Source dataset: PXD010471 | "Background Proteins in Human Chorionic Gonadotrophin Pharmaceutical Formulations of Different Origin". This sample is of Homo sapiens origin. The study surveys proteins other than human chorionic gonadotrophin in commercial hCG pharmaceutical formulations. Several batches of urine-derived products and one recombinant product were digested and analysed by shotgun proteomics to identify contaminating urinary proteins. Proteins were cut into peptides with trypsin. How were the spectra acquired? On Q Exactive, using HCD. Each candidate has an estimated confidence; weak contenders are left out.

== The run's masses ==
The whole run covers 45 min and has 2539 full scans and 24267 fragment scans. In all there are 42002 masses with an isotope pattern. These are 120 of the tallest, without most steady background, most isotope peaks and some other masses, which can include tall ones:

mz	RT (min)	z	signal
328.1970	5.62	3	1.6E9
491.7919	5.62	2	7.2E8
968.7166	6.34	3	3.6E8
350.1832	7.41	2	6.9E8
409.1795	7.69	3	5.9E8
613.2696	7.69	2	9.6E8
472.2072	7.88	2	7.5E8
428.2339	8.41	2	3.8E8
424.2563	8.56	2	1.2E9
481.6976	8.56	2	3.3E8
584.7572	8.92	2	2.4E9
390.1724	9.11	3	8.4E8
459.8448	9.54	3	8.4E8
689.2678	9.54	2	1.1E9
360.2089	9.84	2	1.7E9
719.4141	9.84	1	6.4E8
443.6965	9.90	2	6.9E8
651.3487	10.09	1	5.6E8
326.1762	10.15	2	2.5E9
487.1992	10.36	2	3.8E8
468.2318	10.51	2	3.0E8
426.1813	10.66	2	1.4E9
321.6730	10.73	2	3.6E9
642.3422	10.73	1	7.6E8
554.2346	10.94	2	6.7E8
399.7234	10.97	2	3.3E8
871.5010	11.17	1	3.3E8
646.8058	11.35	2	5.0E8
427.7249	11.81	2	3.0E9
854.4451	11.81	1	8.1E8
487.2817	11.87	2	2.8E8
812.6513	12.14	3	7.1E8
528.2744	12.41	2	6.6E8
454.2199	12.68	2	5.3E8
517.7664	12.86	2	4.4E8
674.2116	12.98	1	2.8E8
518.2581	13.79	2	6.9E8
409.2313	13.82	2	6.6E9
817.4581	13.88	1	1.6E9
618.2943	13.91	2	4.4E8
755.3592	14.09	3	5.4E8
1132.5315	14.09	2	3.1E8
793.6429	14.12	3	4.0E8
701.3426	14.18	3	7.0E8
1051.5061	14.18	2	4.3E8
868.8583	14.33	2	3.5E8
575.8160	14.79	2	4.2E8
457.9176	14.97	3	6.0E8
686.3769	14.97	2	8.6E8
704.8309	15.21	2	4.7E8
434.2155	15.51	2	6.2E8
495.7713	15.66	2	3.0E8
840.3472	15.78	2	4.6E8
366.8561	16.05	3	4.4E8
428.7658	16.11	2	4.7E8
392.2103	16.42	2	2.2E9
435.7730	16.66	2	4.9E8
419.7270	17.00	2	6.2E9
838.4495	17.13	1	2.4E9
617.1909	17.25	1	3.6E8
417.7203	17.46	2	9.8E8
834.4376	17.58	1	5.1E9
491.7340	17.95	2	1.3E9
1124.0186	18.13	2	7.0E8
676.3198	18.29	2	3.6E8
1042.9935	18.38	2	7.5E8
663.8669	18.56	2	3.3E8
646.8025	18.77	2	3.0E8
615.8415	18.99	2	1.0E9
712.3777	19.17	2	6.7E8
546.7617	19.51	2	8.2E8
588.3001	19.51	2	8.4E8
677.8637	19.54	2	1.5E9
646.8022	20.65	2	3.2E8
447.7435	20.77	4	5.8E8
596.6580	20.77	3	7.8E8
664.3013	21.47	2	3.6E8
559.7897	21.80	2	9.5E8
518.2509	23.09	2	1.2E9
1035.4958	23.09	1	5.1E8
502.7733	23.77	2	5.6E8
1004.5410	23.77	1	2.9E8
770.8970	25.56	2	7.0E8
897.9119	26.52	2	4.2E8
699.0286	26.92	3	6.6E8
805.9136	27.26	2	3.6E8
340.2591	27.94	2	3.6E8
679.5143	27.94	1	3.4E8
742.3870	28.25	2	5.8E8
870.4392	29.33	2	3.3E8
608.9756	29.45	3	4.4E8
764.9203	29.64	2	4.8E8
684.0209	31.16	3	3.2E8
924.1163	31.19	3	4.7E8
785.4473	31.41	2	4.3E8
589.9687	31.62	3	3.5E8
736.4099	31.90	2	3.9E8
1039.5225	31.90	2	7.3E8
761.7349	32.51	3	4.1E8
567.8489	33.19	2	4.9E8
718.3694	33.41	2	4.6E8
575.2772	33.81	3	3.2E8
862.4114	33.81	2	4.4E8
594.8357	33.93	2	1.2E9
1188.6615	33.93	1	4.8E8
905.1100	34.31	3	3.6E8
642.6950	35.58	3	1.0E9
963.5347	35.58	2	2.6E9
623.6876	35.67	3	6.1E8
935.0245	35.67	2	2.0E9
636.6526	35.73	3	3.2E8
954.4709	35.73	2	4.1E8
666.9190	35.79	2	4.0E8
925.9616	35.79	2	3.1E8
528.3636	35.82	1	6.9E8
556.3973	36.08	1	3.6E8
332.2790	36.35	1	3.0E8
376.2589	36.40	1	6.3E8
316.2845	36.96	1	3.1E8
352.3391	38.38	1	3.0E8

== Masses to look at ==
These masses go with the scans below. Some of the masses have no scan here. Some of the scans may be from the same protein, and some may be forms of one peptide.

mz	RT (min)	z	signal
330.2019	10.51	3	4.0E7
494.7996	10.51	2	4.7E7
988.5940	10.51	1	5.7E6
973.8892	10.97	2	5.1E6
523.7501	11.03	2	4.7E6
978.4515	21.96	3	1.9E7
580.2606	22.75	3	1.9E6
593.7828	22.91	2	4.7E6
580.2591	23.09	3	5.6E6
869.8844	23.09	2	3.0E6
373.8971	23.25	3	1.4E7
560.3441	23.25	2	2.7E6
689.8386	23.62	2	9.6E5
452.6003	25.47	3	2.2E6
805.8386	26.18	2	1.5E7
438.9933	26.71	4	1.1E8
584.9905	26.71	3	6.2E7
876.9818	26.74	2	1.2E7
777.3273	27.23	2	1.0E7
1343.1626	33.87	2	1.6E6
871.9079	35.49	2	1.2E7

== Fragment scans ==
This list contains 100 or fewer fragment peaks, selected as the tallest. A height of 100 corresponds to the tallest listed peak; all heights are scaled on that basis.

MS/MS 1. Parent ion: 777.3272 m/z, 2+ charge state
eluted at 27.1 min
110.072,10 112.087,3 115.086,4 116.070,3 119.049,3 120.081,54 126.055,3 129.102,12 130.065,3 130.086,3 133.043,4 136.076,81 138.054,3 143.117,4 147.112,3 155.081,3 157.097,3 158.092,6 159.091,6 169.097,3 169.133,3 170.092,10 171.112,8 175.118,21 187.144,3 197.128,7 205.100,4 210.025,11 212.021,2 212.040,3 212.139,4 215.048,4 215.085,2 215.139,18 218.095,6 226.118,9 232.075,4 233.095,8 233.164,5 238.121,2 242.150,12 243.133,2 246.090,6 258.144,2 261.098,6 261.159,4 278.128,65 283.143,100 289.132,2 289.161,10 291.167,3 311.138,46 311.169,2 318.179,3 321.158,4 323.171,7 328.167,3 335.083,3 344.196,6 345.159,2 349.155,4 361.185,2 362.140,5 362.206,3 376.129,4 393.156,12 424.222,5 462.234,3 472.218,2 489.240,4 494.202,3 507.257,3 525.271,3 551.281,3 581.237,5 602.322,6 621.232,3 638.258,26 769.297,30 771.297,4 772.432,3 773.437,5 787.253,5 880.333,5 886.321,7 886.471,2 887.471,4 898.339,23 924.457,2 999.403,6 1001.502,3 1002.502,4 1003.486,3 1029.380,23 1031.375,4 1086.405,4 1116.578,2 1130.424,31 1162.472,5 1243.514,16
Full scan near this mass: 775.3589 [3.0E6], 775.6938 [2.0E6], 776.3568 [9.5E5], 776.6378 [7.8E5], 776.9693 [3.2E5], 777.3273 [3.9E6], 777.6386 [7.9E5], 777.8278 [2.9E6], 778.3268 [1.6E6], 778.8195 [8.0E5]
Likeliest peptide: YFLTMEMGSTDCR - very strong
Ions assigned: 175.118 -> y_1; 278.128 -> y_2; 393.156 -> y_3; 494.202 -> y_4; 581.237 -> y_5; 638.258 -> y_6; 769.297 -> y_7; 898.339 -> y_8; 1029.380 -> y_9; 1130.424 -> y_10; 1243.514 -> y_11; 311.138 -> b_2; 424.222 -> b_3; 525.271 -> b_4; 158.092 -> y_1-NH3; 261.098 -> y_2-NH3; 376.129 -> y_3-NH3; 621.232 -> y_6-NH3; 880.333 -> y_8-H2O; 507.257 -> b_4-H2O; 283.143 -> a_2; 187.144 -> int LT-CO; 197.128 -> int LT-H2O; 205.100 -> int TM-CO; 215.085 -> int TM-H2O; 215.139 -> int LT; 233.095 -> int TM; 233.164 -> int FL-CO; 261.159 -> int FL; 344.196 -> int FLT-H2O; 362.140 -> int TME; 362.206 -> int FLT; 112.087 -> R-NH3 immonium; 120.081 -> F immonium; 136.076 -> Y immonium

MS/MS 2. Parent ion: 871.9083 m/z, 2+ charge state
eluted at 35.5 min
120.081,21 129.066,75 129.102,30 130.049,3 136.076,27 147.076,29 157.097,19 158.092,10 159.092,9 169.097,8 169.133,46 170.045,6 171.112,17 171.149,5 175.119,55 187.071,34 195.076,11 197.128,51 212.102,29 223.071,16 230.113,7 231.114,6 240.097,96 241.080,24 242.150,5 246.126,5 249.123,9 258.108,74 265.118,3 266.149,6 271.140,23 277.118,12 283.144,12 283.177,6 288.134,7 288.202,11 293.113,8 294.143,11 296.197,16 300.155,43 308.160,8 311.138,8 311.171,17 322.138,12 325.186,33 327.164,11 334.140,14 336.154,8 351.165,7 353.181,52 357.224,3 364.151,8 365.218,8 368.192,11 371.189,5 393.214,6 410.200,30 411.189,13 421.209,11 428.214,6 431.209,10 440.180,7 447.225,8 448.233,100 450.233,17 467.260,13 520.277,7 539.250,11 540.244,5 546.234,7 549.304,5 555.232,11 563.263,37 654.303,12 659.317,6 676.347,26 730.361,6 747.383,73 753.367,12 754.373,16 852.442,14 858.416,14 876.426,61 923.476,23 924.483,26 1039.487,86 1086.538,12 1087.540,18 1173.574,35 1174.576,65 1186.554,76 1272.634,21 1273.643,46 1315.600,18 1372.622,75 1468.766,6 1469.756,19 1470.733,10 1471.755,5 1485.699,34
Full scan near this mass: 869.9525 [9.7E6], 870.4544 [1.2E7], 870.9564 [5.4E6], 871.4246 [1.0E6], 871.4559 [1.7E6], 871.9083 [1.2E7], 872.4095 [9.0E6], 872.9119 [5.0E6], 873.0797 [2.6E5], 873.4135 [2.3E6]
Likeliest peptide: EQLGEFYEALDC(+57.02)LR - very strong
Ions assigned: 175.119 -> y_1; 288.202 -> y_2; 448.233 -> y_3; 563.263 -> y_4; 676.347 -> y_5; 747.383 -> y_6; 876.426 -> y_7; 1039.487 -> y_8; 1186.554 -> y_9; 1315.600 -> y_10; 1372.622 -> y_11; 1485.699 -> y_12; 258.108 -> b_2; 371.189 -> b_3; 428.214 -> b_4; 158.092 -> y_1-NH3; 431.209 -> y_3-NH3; 546.234 -> y_4-NH3; 659.317 -> y_5-NH3; 730.361 -> y_6-NH3; 858.416 -> y_7-H2O; 240.097 -> b_2-H2O; 241.080 -> b_2-NH3; 353.181 -> b_3-H2O; 410.200 -> b_4-H2O; 411.189 -> b_4-NH3; 539.250 -> b_5-H2O; 230.113 -> a_2; 171.112 -> int LG; 187.071 -> int GE; 242.150 -> int QL; 249.123 -> int EF-CO; 265.118 -> int YE-CO; 277.118 -> int EF; 283.144 -> int FY-CO; 293.113 -> int YE; 300.155 -> int LGE; 311.138 -> int FY; 334.140 -> int GEF; 364.151 -> int YEA; 440.180 -> int EFY; 447.225 -> int LGEF; 120.081 -> F immonium; 136.076 -> Y immonium

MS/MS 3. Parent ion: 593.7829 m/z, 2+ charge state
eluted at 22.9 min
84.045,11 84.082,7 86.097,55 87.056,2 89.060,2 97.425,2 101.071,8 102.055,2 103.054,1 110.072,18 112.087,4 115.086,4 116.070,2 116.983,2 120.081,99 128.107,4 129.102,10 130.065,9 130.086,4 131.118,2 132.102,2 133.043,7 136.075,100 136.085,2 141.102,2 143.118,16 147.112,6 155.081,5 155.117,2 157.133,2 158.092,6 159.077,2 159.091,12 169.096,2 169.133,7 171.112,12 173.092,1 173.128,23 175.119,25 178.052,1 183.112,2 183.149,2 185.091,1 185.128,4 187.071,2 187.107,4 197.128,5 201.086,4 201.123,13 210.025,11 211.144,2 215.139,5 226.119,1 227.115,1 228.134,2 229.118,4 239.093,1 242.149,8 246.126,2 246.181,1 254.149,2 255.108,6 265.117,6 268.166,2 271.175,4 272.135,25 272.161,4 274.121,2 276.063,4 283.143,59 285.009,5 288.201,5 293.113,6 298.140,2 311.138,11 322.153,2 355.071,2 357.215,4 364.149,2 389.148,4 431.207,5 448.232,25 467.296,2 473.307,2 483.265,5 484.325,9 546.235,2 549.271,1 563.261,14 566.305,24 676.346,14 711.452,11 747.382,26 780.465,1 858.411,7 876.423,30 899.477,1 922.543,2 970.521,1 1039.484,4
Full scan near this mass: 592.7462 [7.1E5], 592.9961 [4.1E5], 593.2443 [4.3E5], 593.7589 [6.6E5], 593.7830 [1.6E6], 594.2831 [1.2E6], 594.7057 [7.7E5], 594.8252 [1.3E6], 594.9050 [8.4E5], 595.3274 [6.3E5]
Against scan 2, the neutral mass is about 556.25 Da lighter. Shared peaks include that scan's y_1, y_2, y_3, y_4, y_5, y_6, y_7 and y_8.
Likeliest peptide: FYEALDC(+57.02)LR - very strong
Ions assigned: 175.119 -> y_1; 288.201 -> y_2; 448.232 -> y_3; 563.261 -> y_4; 676.346 -> y_5; 747.382 -> y_6; 876.423 -> y_7; 1039.484 -> y_8; 311.138 -> b_2; 158.092 -> y_1-NH3; 271.175 -> y_2-NH3; 431.207 -> y_3-NH3; 546.235 -> y_4-NH3; 858.411 -> y_7-H2O; 283.143 -> a_2; 157.133 -> int AL-CO; 173.092 -> int EA-CO; 185.128 -> int AL; 201.086 -> int EA; 201.123 -> int LD-CO; 229.118 -> int LD; 246.126 -> int C(+57.02)L-CO; 265.117 -> int YE-CO; 274.121 -> int C(+57.02)L; 276.063 -> int DC(+57.02); 293.113 -> int YE; 364.149 -> int YEA; 389.148 -> int LDC(+57.02); 84.045 -> E-H2O immonium; 86.097 -> L/I immonium; 102.055 -> E immonium; 112.087 -> R-NH3 immonium; 120.081 -> F immonium; 133.043 -> C(cam) immonium; 136.075 -> Y immonium

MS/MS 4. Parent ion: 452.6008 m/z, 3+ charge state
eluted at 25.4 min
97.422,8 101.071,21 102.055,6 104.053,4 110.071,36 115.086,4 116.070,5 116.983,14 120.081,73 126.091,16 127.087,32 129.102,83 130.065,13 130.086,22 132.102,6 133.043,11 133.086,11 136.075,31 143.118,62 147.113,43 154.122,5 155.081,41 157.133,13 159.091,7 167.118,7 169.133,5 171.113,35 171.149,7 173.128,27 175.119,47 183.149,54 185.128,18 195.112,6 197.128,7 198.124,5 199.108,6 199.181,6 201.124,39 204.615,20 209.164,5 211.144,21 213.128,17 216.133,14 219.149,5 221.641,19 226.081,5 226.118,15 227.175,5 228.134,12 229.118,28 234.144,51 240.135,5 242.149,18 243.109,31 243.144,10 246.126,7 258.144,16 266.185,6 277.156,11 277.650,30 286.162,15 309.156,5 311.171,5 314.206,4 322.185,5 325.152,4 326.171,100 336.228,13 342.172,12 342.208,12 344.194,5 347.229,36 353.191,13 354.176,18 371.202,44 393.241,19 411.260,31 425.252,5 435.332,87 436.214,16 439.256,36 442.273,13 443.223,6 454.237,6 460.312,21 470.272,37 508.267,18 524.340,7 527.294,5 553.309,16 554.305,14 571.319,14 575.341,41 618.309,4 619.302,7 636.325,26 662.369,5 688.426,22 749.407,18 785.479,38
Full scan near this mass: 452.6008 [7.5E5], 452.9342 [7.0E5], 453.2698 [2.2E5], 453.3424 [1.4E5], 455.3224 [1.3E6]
Likeliest peptide: KNQVTPLDILSK - very strong
Ions assigned: 147.113 -> y_1; 234.144 -> y_2; 347.229 -> y_3; 460.312 -> y_4; 575.341 -> y_5; 688.426 -> y_6; 785.479 -> y_7; 393.241 -> y_7^2+; 243.144 -> b_2; 371.202 -> b_3; 470.272 -> b_4; 571.319 -> b_5; 286.162 -> b_5^2+; 129.102 -> y_1-H2O; 130.086 -> y_1-NH3; 216.133 -> y_2-H2O; 226.118 -> b_2-NH3; 353.191 -> b_3-H2O; 354.176 -> b_3-NH3; 553.309 -> b_5-H2O; 277.156 -> b_5-H2O^2+; 277.650 -> b_5-NH3^2+; 442.273 -> a_4; 314.206 -> int ILS; 326.171 -> int PLD; 411.260 -> int VTPL; 439.256 -> int PLDI; 443.223 -> int NQVT; 101.071 -> Q immonium

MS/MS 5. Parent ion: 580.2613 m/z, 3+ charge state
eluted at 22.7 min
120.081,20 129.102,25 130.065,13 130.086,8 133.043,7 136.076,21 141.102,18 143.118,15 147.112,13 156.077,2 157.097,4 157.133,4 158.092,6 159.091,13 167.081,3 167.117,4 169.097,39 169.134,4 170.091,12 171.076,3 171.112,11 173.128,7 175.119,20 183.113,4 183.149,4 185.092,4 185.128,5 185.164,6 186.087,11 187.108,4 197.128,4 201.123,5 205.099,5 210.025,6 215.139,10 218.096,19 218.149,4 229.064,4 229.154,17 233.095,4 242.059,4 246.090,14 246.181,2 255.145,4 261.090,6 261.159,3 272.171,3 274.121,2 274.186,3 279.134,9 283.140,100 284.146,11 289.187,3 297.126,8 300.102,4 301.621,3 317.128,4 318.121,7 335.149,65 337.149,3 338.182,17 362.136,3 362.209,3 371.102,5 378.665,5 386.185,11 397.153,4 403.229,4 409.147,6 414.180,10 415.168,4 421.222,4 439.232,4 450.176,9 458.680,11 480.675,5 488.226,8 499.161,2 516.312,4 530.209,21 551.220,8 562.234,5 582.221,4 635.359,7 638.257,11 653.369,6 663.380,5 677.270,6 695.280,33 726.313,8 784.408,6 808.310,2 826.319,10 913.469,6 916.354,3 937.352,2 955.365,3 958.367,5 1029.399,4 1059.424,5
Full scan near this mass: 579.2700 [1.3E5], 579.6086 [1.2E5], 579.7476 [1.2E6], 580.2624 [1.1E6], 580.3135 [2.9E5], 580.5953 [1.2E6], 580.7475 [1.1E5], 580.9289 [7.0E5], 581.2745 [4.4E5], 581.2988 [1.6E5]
Likeliest peptide: KYFLTMEMGSTDC(+57.02)R - very strong
Ions assigned: 175.119 -> y_1; 335.149 -> y_2; 450.176 -> y_3; 551.220 -> y_4; 638.257 -> y_5; 695.280 -> y_6; 826.319 -> y_7; 955.365 -> y_8; 439.232 -> b_3; 653.369 -> b_5; 784.408 -> b_6; 158.092 -> y_1-NH3; 318.121 -> y_2-NH3; 677.270 -> y_6-H2O; 808.310 -> y_7-H2O; 937.352 -> y_8-H2O; 421.222 -> b_3-H2O; 635.359 -> b_5-H2O; 362.136 -> int TME; 362.209 -> int FLT; 120.081 -> F immonium; 133.043 -> C(cam) immonium; 136.076 -> Y immonium

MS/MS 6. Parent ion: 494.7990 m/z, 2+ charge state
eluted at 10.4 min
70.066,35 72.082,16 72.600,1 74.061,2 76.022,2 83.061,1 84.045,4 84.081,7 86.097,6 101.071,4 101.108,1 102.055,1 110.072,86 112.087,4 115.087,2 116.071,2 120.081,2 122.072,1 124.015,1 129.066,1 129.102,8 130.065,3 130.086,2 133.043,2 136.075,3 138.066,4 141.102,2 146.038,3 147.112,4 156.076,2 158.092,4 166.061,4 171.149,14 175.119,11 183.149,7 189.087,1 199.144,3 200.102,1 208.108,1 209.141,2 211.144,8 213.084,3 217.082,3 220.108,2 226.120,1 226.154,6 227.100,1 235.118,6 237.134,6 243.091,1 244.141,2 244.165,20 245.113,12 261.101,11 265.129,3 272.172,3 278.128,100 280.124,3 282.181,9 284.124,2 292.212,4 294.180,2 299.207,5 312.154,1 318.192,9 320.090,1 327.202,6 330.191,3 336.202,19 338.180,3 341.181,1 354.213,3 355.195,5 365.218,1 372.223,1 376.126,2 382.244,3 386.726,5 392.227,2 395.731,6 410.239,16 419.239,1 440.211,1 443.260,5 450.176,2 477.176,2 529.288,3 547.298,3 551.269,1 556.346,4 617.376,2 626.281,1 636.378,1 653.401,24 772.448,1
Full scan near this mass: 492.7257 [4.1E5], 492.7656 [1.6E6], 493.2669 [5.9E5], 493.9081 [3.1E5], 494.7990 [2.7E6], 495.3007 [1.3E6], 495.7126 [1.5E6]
Likeliest peptide: VVHPLAQPK - very strong
Ions assigned: 147.112 -> y_1; 244.165 -> y_2; 372.223 -> y_3; 443.260 -> y_4; 556.346 -> y_5; 653.401 -> y_6; 327.202 -> y_6^2+; 395.731 -> y_7^2+; 199.144 -> b_2; 336.202 -> b_3; 617.376 -> b_6; 129.102 -> y_1-H2O; 130.086 -> y_1-NH3; 226.154 -> y_2-H2O; 354.213 -> y_3-H2O; 355.195 -> y_3-NH3; 318.192 -> b_3-H2O; 171.149 -> a_2; 183.149 -> int PL-CO; 200.102 -> int AQ; 209.141 -> int VH-CO; 211.144 -> int PL; 226.120 -> int QP; 235.118 -> int HP; 237.134 -> int VH; 282.181 -> int PLA; 410.239 -> int PLAQ; 419.239 -> int HPLA; 70.066 -> P immonium; 72.082 -> V immonium; 84.045 -> Q-NH3 immonium; 84.081 -> K-NH3 immonium; 86.097 -> L/I immonium; 101.071 -> Q immonium; 101.108 -> K immonium; 110.072 -> H immonium

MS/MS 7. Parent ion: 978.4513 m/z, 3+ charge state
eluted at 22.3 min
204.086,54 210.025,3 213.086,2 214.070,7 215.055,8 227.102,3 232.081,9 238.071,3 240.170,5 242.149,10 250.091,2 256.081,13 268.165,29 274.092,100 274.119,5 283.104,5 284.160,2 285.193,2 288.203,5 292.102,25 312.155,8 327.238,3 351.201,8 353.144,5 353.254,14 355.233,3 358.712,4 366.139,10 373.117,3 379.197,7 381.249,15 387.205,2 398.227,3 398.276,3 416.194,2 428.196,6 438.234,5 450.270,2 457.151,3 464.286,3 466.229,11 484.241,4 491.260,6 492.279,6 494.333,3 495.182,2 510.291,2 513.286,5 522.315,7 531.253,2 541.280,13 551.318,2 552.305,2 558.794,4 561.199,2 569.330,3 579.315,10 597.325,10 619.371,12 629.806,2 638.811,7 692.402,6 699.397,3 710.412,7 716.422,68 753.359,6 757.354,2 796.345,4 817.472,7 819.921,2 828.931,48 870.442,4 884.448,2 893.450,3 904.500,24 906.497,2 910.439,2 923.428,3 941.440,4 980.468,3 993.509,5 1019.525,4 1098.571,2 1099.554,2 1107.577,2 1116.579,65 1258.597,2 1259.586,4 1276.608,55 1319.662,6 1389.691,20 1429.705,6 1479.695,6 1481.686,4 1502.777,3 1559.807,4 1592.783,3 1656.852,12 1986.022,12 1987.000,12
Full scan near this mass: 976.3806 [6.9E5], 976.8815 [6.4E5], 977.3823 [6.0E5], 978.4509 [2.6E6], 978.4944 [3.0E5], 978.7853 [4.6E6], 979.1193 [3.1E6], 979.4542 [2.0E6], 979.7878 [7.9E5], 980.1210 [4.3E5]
Likeliest peptide: LSEPGLIC(+57.02)PDSTPPPHLR, carrying O-linked sugar of composition HexNAc1Hex1NeuAc2 (+947.323 Da) at an undetermined site - strong
Ions assigned: 288.203 -> y_2; 522.315 -> y_4; 619.371 -> y_5; 716.422 -> y_6; 358.712 -> y_6^2+; 817.472 -> y_7; 904.500 -> y_8; 1019.525 -> y_9; 1116.579 -> y_10; 558.794 -> y_10^2+; 1276.608 -> y_11; 638.811 -> y_11^2+; 1389.691 -> y_12; 1502.777 -> y_13; 1559.807 -> y_14; 1656.852 -> y_15; 828.931 -> y_15^2+; 893.450 -> y_16^2+; 484.241 -> b_5; 597.325 -> b_6; 710.412 -> b_7; 870.442 -> b_8; 699.397 -> y_6-NH3; 1098.571 -> y_10-H2O; 1099.554 -> y_10-NH3; 1258.597 -> y_11-H2O; 1259.586 -> y_11-NH3; 629.806 -> y_11-H2O^2+; 819.921 -> y_15-H2O^2+; 884.448 -> y_16-H2O^2+; 312.155 -> b_3-H2O; 466.229 -> b_5-H2O; 579.315 -> b_6-H2O; 692.402 -> b_7-H2O; 569.330 -> a_6; 204.086 -> HexNAc; 274.092 -> NeuAc-H2O; 292.102 -> NeuAc; 366.139 -> HexHexNAc; 993.509 -> Y0^2+; 1986.022 -> Y0; 213.086 -> int PD; 227.102 -> int EP; 268.165 -> int PGL; 373.117 -> int C(+57.02)PD; 381.249 -> int PGLI; 387.205 -> int LIC(+57.02); 541.280 -> int PGLIC(+57.02)

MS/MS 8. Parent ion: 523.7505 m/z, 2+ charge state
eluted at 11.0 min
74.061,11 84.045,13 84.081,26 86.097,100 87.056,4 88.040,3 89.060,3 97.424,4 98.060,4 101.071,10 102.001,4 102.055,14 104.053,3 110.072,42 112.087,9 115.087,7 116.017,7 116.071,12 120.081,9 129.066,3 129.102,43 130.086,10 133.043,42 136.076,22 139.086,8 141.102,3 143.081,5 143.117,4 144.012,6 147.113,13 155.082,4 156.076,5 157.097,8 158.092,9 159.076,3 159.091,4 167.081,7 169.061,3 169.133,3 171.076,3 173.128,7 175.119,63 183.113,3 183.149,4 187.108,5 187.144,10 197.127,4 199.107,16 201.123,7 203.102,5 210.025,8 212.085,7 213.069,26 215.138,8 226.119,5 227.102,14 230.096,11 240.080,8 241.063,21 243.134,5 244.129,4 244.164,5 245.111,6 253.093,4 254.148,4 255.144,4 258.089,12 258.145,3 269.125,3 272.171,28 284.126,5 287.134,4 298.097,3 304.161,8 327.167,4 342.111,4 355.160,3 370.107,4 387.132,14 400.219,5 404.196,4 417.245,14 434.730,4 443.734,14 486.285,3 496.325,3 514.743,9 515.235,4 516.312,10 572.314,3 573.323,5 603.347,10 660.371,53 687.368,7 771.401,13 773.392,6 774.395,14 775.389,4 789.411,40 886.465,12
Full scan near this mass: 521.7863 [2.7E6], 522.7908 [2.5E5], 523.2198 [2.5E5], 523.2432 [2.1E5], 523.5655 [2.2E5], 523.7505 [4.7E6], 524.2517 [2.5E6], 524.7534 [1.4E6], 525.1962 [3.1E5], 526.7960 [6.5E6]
Likeliest peptide: C(+57.02)PEGSVLER - very strong
Ions assigned: 175.119 -> y_1; 304.161 -> y_2; 417.245 -> y_3; 516.312 -> y_4; 603.347 -> y_5; 660.371 -> y_6; 789.411 -> y_7; 886.465 -> y_8; 443.734 -> y_8^2+; 258.089 -> b_2; 387.132 -> b_3; 158.092 -> y_1-NH3; 287.134 -> y_2-NH3; 400.219 -> y_3-NH3; 771.401 -> y_7-H2O; 434.730 -> y_8-H2O^2+; 240.080 -> b_2-H2O; 133.043 -> a_1; 230.096 -> a_2; 514.743 -> precursor-H2O^2+; 515.235 -> precursor-NH3^2+; 187.108 -> int SV; 199.107 -> int PE-CO; 215.138 -> int LE-CO; 226.119 -> int GSV-H2O; 227.102 -> int PE; 243.134 -> int LE; 244.129 -> int GSV; 284.126 -> int PEG; 84.045 -> E-H2O immonium; 86.097 -> L/I immonium; 102.055 -> E immonium; 112.087 -> R-NH3 immonium

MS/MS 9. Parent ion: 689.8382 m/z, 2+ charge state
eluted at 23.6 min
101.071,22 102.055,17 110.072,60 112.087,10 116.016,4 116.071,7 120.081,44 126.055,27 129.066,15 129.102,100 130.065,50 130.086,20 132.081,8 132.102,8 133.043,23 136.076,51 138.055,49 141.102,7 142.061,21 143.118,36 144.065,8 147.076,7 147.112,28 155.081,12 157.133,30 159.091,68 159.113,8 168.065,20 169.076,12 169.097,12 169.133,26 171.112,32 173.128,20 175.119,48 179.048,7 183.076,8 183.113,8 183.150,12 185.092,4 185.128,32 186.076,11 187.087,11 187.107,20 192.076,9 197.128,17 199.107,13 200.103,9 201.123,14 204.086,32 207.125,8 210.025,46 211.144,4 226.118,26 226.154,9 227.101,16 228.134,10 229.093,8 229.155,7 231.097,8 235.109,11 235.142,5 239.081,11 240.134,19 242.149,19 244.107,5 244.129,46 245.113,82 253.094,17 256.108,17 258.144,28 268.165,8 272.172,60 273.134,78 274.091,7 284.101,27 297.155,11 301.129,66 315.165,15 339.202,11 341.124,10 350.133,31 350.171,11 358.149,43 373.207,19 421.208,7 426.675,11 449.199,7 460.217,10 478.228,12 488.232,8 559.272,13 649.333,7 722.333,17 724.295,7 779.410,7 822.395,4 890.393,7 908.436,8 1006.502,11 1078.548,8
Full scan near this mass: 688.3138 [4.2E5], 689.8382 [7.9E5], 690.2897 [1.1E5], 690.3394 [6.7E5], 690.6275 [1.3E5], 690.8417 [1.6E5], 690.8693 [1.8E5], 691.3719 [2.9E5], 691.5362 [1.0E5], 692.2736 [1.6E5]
Likeliest peptide: NWGLSVYADKPE - very strong
Ions assigned: 245.113 -> y_2; 373.207 -> y_3; 488.232 -> y_4; 559.272 -> y_5; 722.333 -> y_6; 908.436 -> y_8; 1078.548 -> y_10; 301.129 -> b_2; 358.149 -> b_3; 227.101 -> y_2-H2O; 284.101 -> b_2-NH3; 341.124 -> b_3-NH3; 273.134 -> a_2; 240.134 -> int GLS-H2O; 258.144 -> int GLS; 315.165 -> int ADK; 350.133 -> int YAD; 350.171 -> int SVY; 421.208 -> int SVYA; 449.199 -> int VYAD; 478.228 -> int YADK; 102.055 -> E immonium; 136.076 -> Y immonium; 159.091 -> W immonium

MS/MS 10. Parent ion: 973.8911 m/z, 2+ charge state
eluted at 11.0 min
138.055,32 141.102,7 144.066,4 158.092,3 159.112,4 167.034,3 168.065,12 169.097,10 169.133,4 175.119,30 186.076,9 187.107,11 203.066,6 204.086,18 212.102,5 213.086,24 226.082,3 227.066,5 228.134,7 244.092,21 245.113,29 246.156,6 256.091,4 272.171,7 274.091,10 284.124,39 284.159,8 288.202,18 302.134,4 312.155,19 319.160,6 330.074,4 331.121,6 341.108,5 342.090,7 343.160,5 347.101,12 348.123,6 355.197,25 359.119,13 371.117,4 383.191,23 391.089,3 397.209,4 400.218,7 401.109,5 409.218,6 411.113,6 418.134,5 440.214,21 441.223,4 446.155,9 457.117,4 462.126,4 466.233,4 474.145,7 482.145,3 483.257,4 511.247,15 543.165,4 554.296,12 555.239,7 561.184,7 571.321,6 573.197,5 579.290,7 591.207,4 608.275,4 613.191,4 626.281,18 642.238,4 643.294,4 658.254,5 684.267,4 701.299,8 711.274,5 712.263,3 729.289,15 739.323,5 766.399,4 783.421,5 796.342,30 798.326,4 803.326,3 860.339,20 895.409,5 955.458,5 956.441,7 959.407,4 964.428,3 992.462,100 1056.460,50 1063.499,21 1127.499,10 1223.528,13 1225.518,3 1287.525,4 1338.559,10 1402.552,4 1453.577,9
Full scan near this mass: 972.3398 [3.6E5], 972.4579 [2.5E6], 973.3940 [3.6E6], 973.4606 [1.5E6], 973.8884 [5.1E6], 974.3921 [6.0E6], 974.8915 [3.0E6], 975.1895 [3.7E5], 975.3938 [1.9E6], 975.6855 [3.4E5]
Likeliest peptide: VSDQDDC(+57.02)APVGC(+57.02)SM(+15.99)YAR - very strong
Ions assigned: 175.119 -> y_1; 246.156 -> y_2; 409.218 -> y_3; 860.339 -> y_7; 959.407 -> y_8; 1056.460 -> y_9; 1127.499 -> y_10; 1287.525 -> y_11; 1402.552 -> y_12; 187.107 -> b_2; 302.134 -> b_3; 158.092 -> y_1-NH3; 579.290 -> y_5-CH4SO; 739.323 -> y_6-CH4SO; 796.342 -> y_7-CH4SO; 895.409 -> y_8-CH4SO; 992.462 -> y_9-CH4SO; 1063.499 -> y_10-CH4SO; 1223.528 -> y_11-CH4SO; 1338.559 -> y_12-CH4SO; 1453.577 -> y_13-CH4SO; 169.097 -> b_2-H2O; 284.124 -> b_3-H2O; 642.238 -> b_6-H2O; 159.112 -> a_2; 347.101 -> int DC(+57.02)A; 359.119 -> int DQD; 391.089 -> int DDC(+57.02); 446.155 -> int SDQD; 462.126 -> int DDC(+57.02)A; 474.145 -> int DQDD

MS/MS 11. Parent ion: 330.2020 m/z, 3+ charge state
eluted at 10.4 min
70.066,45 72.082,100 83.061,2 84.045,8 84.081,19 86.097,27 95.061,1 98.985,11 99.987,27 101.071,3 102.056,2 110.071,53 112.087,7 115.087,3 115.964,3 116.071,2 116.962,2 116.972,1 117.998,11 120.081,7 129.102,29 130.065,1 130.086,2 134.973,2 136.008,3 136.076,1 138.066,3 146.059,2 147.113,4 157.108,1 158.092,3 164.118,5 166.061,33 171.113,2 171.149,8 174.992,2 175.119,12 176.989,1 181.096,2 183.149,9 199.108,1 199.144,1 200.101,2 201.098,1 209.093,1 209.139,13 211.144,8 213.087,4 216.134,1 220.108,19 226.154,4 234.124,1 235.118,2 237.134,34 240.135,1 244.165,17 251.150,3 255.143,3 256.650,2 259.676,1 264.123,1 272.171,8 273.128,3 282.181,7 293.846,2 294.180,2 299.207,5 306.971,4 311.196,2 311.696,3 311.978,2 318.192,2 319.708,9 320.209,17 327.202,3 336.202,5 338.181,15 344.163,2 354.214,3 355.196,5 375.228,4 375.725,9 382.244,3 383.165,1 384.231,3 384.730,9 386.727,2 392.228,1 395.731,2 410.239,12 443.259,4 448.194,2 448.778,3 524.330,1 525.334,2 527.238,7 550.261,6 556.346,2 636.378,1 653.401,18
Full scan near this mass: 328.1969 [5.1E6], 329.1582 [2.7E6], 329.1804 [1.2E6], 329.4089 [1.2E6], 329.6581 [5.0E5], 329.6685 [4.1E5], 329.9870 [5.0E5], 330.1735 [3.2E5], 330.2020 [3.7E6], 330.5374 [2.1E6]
The same neutral mass as scan 6, at another charge and at about the same time. Recurring here: scan 6's b_3, y_1, y_2, y_4, y_5, y_6, y_6^2+ and y_7^2+.
Likeliest peptide: VVHPLAQPK - very strong
Ions assigned: 147.113 -> y_1; 244.165 -> y_2; 443.259 -> y_4; 556.346 -> y_5; 653.401 -> y_6; 327.202 -> y_6^2+; 395.731 -> y_7^2+; 199.144 -> b_2; 336.202 -> b_3; 129.102 -> y_1-H2O; 130.086 -> y_1-NH3; 226.154 -> y_2-H2O; 354.214 -> y_3-H2O; 355.196 -> y_3-NH3; 318.192 -> b_3-H2O; 171.149 -> a_2; 282.181 -> int PLA; 410.239 -> int PLAQ; 70.066 -> P immonium; 72.082 -> V immonium; 84.045 -> Q-NH3 immonium; 84.081 -> K-NH3 immonium; 86.097 -> L/I immonium; 101.071 -> Q immonium; 110.071 -> H immonium

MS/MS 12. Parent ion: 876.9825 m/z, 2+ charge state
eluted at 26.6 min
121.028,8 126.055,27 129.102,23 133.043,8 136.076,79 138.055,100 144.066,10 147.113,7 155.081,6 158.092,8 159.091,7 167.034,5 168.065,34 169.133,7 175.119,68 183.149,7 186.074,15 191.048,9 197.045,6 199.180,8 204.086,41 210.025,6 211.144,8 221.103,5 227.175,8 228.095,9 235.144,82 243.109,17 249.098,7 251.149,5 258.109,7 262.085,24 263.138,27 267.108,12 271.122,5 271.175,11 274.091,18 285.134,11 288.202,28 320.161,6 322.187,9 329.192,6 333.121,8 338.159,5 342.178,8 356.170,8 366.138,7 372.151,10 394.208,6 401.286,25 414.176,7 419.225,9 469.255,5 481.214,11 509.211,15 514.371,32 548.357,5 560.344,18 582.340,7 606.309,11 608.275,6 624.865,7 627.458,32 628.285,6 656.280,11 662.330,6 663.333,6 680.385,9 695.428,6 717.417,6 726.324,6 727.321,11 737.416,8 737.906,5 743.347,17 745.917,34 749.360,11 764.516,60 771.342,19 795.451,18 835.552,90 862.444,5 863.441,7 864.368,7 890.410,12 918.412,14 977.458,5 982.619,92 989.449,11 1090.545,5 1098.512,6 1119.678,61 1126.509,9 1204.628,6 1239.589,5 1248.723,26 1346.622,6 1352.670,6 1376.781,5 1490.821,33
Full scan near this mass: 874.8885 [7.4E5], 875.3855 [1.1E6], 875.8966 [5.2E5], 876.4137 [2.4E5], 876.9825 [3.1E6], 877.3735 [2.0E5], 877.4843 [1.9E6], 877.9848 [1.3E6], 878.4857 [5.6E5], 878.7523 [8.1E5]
Likeliest peptide: YVGGQEHFAHLLILR - very strong
Ions assigned: 175.119 -> y_1; 288.202 -> y_2; 401.286 -> y_3; 514.371 -> y_4; 627.458 -> y_5; 764.516 -> y_6; 835.552 -> y_7; 982.619 -> y_8; 1119.678 -> y_9; 560.344 -> y_9^2+; 1248.723 -> y_10; 624.865 -> y_10^2+; 1376.781 -> y_11; 1490.821 -> y_13; 745.917 -> y_13^2+; 795.451 -> y_14^2+; 263.138 -> b_2; 320.161 -> b_3; 771.342 -> b_7; 918.412 -> b_8; 989.449 -> b_9; 1126.509 -> b_10; 1239.589 -> b_11; 1352.670 -> b_12; 158.092 -> y_1-NH3; 271.175 -> y_2-NH3; 680.385 -> y_11-NH3^2+; 235.144 -> a_2; 743.347 -> a_7; 890.410 -> a_8; 1098.512 -> a_10; 199.180 -> int LL-CO; 227.175 -> int LL; 243.109 -> int GGQ; 249.098 -> int EH-H2O; 251.149 -> int HL; 258.109 -> int QE; 267.108 -> int EH; 285.134 -> int HF; 322.187 -> int AHL; 342.178 -> int VGGQ; 356.170 -> int HFA; 372.151 -> int GGQE; 414.176 -> int EHF; 469.255 -> int FAHL; 136.076 -> Y immonium

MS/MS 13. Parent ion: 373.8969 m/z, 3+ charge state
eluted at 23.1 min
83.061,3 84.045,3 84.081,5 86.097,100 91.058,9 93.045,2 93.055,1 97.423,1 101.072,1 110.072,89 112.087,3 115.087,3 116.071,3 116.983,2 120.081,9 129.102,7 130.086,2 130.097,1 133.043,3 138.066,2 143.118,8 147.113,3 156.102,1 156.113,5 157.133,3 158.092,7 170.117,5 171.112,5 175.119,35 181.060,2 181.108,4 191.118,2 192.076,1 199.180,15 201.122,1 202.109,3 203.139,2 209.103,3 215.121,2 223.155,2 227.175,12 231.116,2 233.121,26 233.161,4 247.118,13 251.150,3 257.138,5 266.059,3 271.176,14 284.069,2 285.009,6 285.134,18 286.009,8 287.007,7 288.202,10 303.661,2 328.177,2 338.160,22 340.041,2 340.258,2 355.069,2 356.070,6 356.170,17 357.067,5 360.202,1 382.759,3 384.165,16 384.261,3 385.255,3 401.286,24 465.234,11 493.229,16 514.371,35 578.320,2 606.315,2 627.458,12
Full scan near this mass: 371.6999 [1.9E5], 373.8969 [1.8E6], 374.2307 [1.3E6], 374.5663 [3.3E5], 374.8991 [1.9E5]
Relative to scan 12, the neutral mass is about 633.28 Da lighter. Recurring here: scan 12's y_1, y_2, y_3, y_4 and y_5. Shifted by that mass: that scan's b_8 to 285.134 (b_2 here), b_9 to 356.170 (b_3 here), b_10 to 493.229 (b_4 here), b_11 to 606.315 (b_5 here).
Likeliest peptide: HFAHLLILR - very strong
Ions assigned: 175.119 -> y_1; 288.202 -> y_2; 401.286 -> y_3; 514.371 -> y_4; 627.458 -> y_5; 382.759 -> y_6^2+; 285.134 -> b_2; 356.170 -> b_3; 493.229 -> b_4; 247.118 -> b_4^2+; 606.315 -> b_5; 303.661 -> b_5^2+; 360.202 -> b_6^2+; 158.092 -> y_1-NH3; 271.176 -> y_2-NH3; 384.261 -> y_3-NH3; 338.160 -> b_3-H2O; 257.138 -> a_2; 328.177 -> a_3; 465.234 -> a_4; 578.320 -> a_5; 181.108 -> int AH-CO; 199.180 -> int LL-CO; 209.103 -> int AH; 223.155 -> int HL-CO; 227.175 -> int LL; 251.150 -> int HL; 340.258 -> int LLI; 86.097 -> L/I immonium; 110.072 -> H immonium; 112.087 -> R-NH3 immonium; 120.081 -> F immonium

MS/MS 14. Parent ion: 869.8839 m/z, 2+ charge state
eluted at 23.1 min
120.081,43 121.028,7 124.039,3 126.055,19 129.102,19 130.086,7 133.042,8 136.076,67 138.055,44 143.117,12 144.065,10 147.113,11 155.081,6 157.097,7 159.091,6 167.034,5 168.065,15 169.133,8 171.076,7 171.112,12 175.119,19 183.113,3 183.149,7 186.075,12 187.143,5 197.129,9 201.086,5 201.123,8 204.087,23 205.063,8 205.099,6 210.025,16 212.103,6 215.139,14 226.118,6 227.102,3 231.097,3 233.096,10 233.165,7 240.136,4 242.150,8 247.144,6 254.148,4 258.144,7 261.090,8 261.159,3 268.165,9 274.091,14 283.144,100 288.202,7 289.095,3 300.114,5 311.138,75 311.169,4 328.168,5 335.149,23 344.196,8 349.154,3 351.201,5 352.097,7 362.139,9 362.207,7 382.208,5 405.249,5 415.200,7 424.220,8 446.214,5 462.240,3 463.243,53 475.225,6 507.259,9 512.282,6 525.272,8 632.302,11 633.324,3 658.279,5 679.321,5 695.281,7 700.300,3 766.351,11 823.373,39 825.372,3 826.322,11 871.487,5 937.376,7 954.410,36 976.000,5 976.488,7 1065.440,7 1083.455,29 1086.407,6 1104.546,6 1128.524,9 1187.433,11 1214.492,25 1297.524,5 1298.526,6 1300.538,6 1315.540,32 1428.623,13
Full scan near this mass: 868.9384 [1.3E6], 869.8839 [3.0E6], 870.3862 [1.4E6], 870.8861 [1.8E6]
Relative to scan 1, the neutral mass is about 185.11 Da heavier. Shared peaks include scan 1's b_2, b_3 and b_4. Shifted by that mass: that scan's y_2 to 463.243 (y_3 here), y_4 to 679.321 (y_5 here), y_5 to 766.351 (y_6 here), y_6 to 823.373 (y_7 here), y_7 to 954.410 (y_8 here).
Likeliest peptide: YFLTMEMGSTDC(+57.02)RK - very strong
Ions assigned: 147.113 -> y_1; 463.243 -> y_3; 679.321 -> y_5; 766.351 -> y_6; 823.373 -> y_7; 954.410 -> y_8; 1083.455 -> y_9; 1214.492 -> y_10; 1315.540 -> y_11; 658.279 -> y_11^2+; 1428.623 -> y_12; 311.138 -> b_2; 424.220 -> b_3; 525.272 -> b_4; 129.102 -> y_1-H2O; 130.086 -> y_1-NH3; 446.214 -> y_3-NH3; 937.376 -> y_8-NH3; 1065.440 -> y_9-H2O; 1297.524 -> y_11-H2O; 1298.526 -> y_11-NH3; 507.259 -> b_4-H2O; 283.144 -> a_2; 187.143 -> int LT-CO; 197.129 -> int LT-H2O; 205.099 -> int TM-CO; 215.139 -> int LT; 233.096 -> int TM; 233.165 -> int FL-CO; 261.090 -> int ME; 261.159 -> int FL; 344.196 -> int FLT-H2O; 362.139 -> int TME; 362.207 -> int FLT; 475.225 -> int LTME; 120.081 -> F immonium; 133.042 -> C(cam) immonium; 136.076 -> Y immonium

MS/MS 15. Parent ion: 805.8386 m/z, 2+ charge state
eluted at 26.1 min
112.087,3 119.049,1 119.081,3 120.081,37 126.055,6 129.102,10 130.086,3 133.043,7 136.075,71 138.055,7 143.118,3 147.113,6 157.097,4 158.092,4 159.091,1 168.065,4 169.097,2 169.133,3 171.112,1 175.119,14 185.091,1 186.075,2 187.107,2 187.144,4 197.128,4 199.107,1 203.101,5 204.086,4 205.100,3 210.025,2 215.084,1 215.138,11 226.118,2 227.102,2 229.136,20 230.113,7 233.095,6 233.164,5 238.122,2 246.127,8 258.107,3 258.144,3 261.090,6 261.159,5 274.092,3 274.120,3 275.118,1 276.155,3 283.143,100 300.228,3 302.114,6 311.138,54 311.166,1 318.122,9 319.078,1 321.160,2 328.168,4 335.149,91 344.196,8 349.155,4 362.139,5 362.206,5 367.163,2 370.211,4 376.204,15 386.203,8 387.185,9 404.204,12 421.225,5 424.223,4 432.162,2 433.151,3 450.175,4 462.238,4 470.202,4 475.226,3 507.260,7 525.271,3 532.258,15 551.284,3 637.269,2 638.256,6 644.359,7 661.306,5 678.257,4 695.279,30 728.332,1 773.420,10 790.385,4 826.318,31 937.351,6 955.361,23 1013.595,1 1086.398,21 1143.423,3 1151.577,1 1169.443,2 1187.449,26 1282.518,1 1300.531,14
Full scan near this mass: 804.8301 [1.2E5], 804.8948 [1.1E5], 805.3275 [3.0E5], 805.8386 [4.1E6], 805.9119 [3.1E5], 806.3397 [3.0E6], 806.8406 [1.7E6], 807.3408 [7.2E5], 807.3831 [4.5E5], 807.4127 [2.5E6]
Compared with scan 1, the neutral mass is about 57.02 Da heavier. Shared peaks include scan 1's b_2, b_3, b_4 and y_1. Moved by the same mass: that scan's y_2 to 335.149, y_3 to 450.175, y_5 to 638.256, y_6 to 695.279, y_7 to 826.318.
Likeliest peptide: YFLTMEMGSTDC(+57.02)R - very strong
Ions assigned: 175.119 -> y_1; 335.149 -> y_2; 450.175 -> y_3; 638.256 -> y_5; 695.279 -> y_6; 826.318 -> y_7; 955.361 -> y_8; 1086.398 -> y_9; 1187.449 -> y_10; 1300.531 -> y_11; 311.138 -> b_2; 424.223 -> b_3; 525.271 -> b_4; 158.092 -> y_1-NH3; 318.122 -> y_2-NH3; 432.162 -> y_3-H2O; 433.151 -> y_3-NH3; 678.257 -> y_6-NH3; 937.351 -> y_8-H2O; 1169.443 -> y_10-H2O; 1282.518 -> y_11-H2O; 507.260 -> b_4-H2O; 283.143 -> a_2; 187.144 -> int LT-CO; 197.128 -> int LT-H2O; 205.100 -> int TM-CO; 215.084 -> int TM-H2O; 215.138 -> int LT; 233.095 -> int TM; 233.164 -> int FL-CO; 261.090 -> int ME; 261.159 -> int FL; 344.196 -> int FLT-H2O; 362.139 -> int TME; 362.206 -> int FLT; 112.087 -> R-NH3 immonium; 120.081 -> F immonium; 133.043 -> C(cam) immonium; 136.075 -> Y immonium

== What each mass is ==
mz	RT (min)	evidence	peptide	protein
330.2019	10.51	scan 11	VVHPLAQPK	EGF
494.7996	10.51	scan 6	VVHPLAQPK	EGF
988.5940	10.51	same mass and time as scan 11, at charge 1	VVHPLAQPK	EGF
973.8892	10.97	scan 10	VSDQDDC(+57.02)APVGC(+57.02)SM(+15.99)YAR	EGF
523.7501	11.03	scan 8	C(+57.02)PEGSVLER	EGF
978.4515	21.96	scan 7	LSEPGLIC(+57.02)PDSTPPPHLR with O-linked sugar of composition HexNAc1Hex1NeuAc2 (+947.323 Da) (unlocalised)	EGF
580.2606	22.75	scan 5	KYFLTMEMGSTDC(+57.02)R	CST6
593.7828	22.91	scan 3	FYEALDC(+57.02)LR	ORM1
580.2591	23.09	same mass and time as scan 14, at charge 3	YFLTMEMGSTDC(+57.02)RK	CST6
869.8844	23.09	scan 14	YFLTMEMGSTDC(+57.02)RK	CST6
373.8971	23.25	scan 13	HFAHLLILR	ORM1
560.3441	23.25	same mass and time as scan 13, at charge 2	HFAHLLILR	ORM1
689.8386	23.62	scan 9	NWGLSVYADKPE	ORM1
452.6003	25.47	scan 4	KNQVTPLDILSK	EGF
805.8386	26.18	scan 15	YFLTMEMGSTDC(+57.02)R	CST6
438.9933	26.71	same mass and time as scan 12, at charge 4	YVGGQEHFAHLLILR	ORM1
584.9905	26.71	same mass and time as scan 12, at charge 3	YVGGQEHFAHLLILR	ORM1
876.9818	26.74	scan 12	YVGGQEHFAHLLILR	ORM1
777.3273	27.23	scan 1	YFLTMEMGSTDCR	CST6
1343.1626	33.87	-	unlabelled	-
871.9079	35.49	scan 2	EQLGEFYEALDC(+57.02)LR	ORM1

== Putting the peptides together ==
- Scans 1, 5, 14 and 15: 3 peptides of Cystatin-M (CST6, Q15828). These scans cover residues 86-100 of its 149 residues.
- Scans 2, 3, 9, 12 and 13: 5 peptides of Alpha-1-acid glycoprotein 1 (ORM1, P02763). These scans cover residues 109-123, 139-150 and 154-167 of its 201 residues.
- Scans 4, 6, 7, 8, 10 and 11: 5 peptides of Pro-epidermal growth factor (EGF, P01133). These scans cover residues 297-305, 423-431, 797-808, 829-845 and 944-961 of its 1207 residues.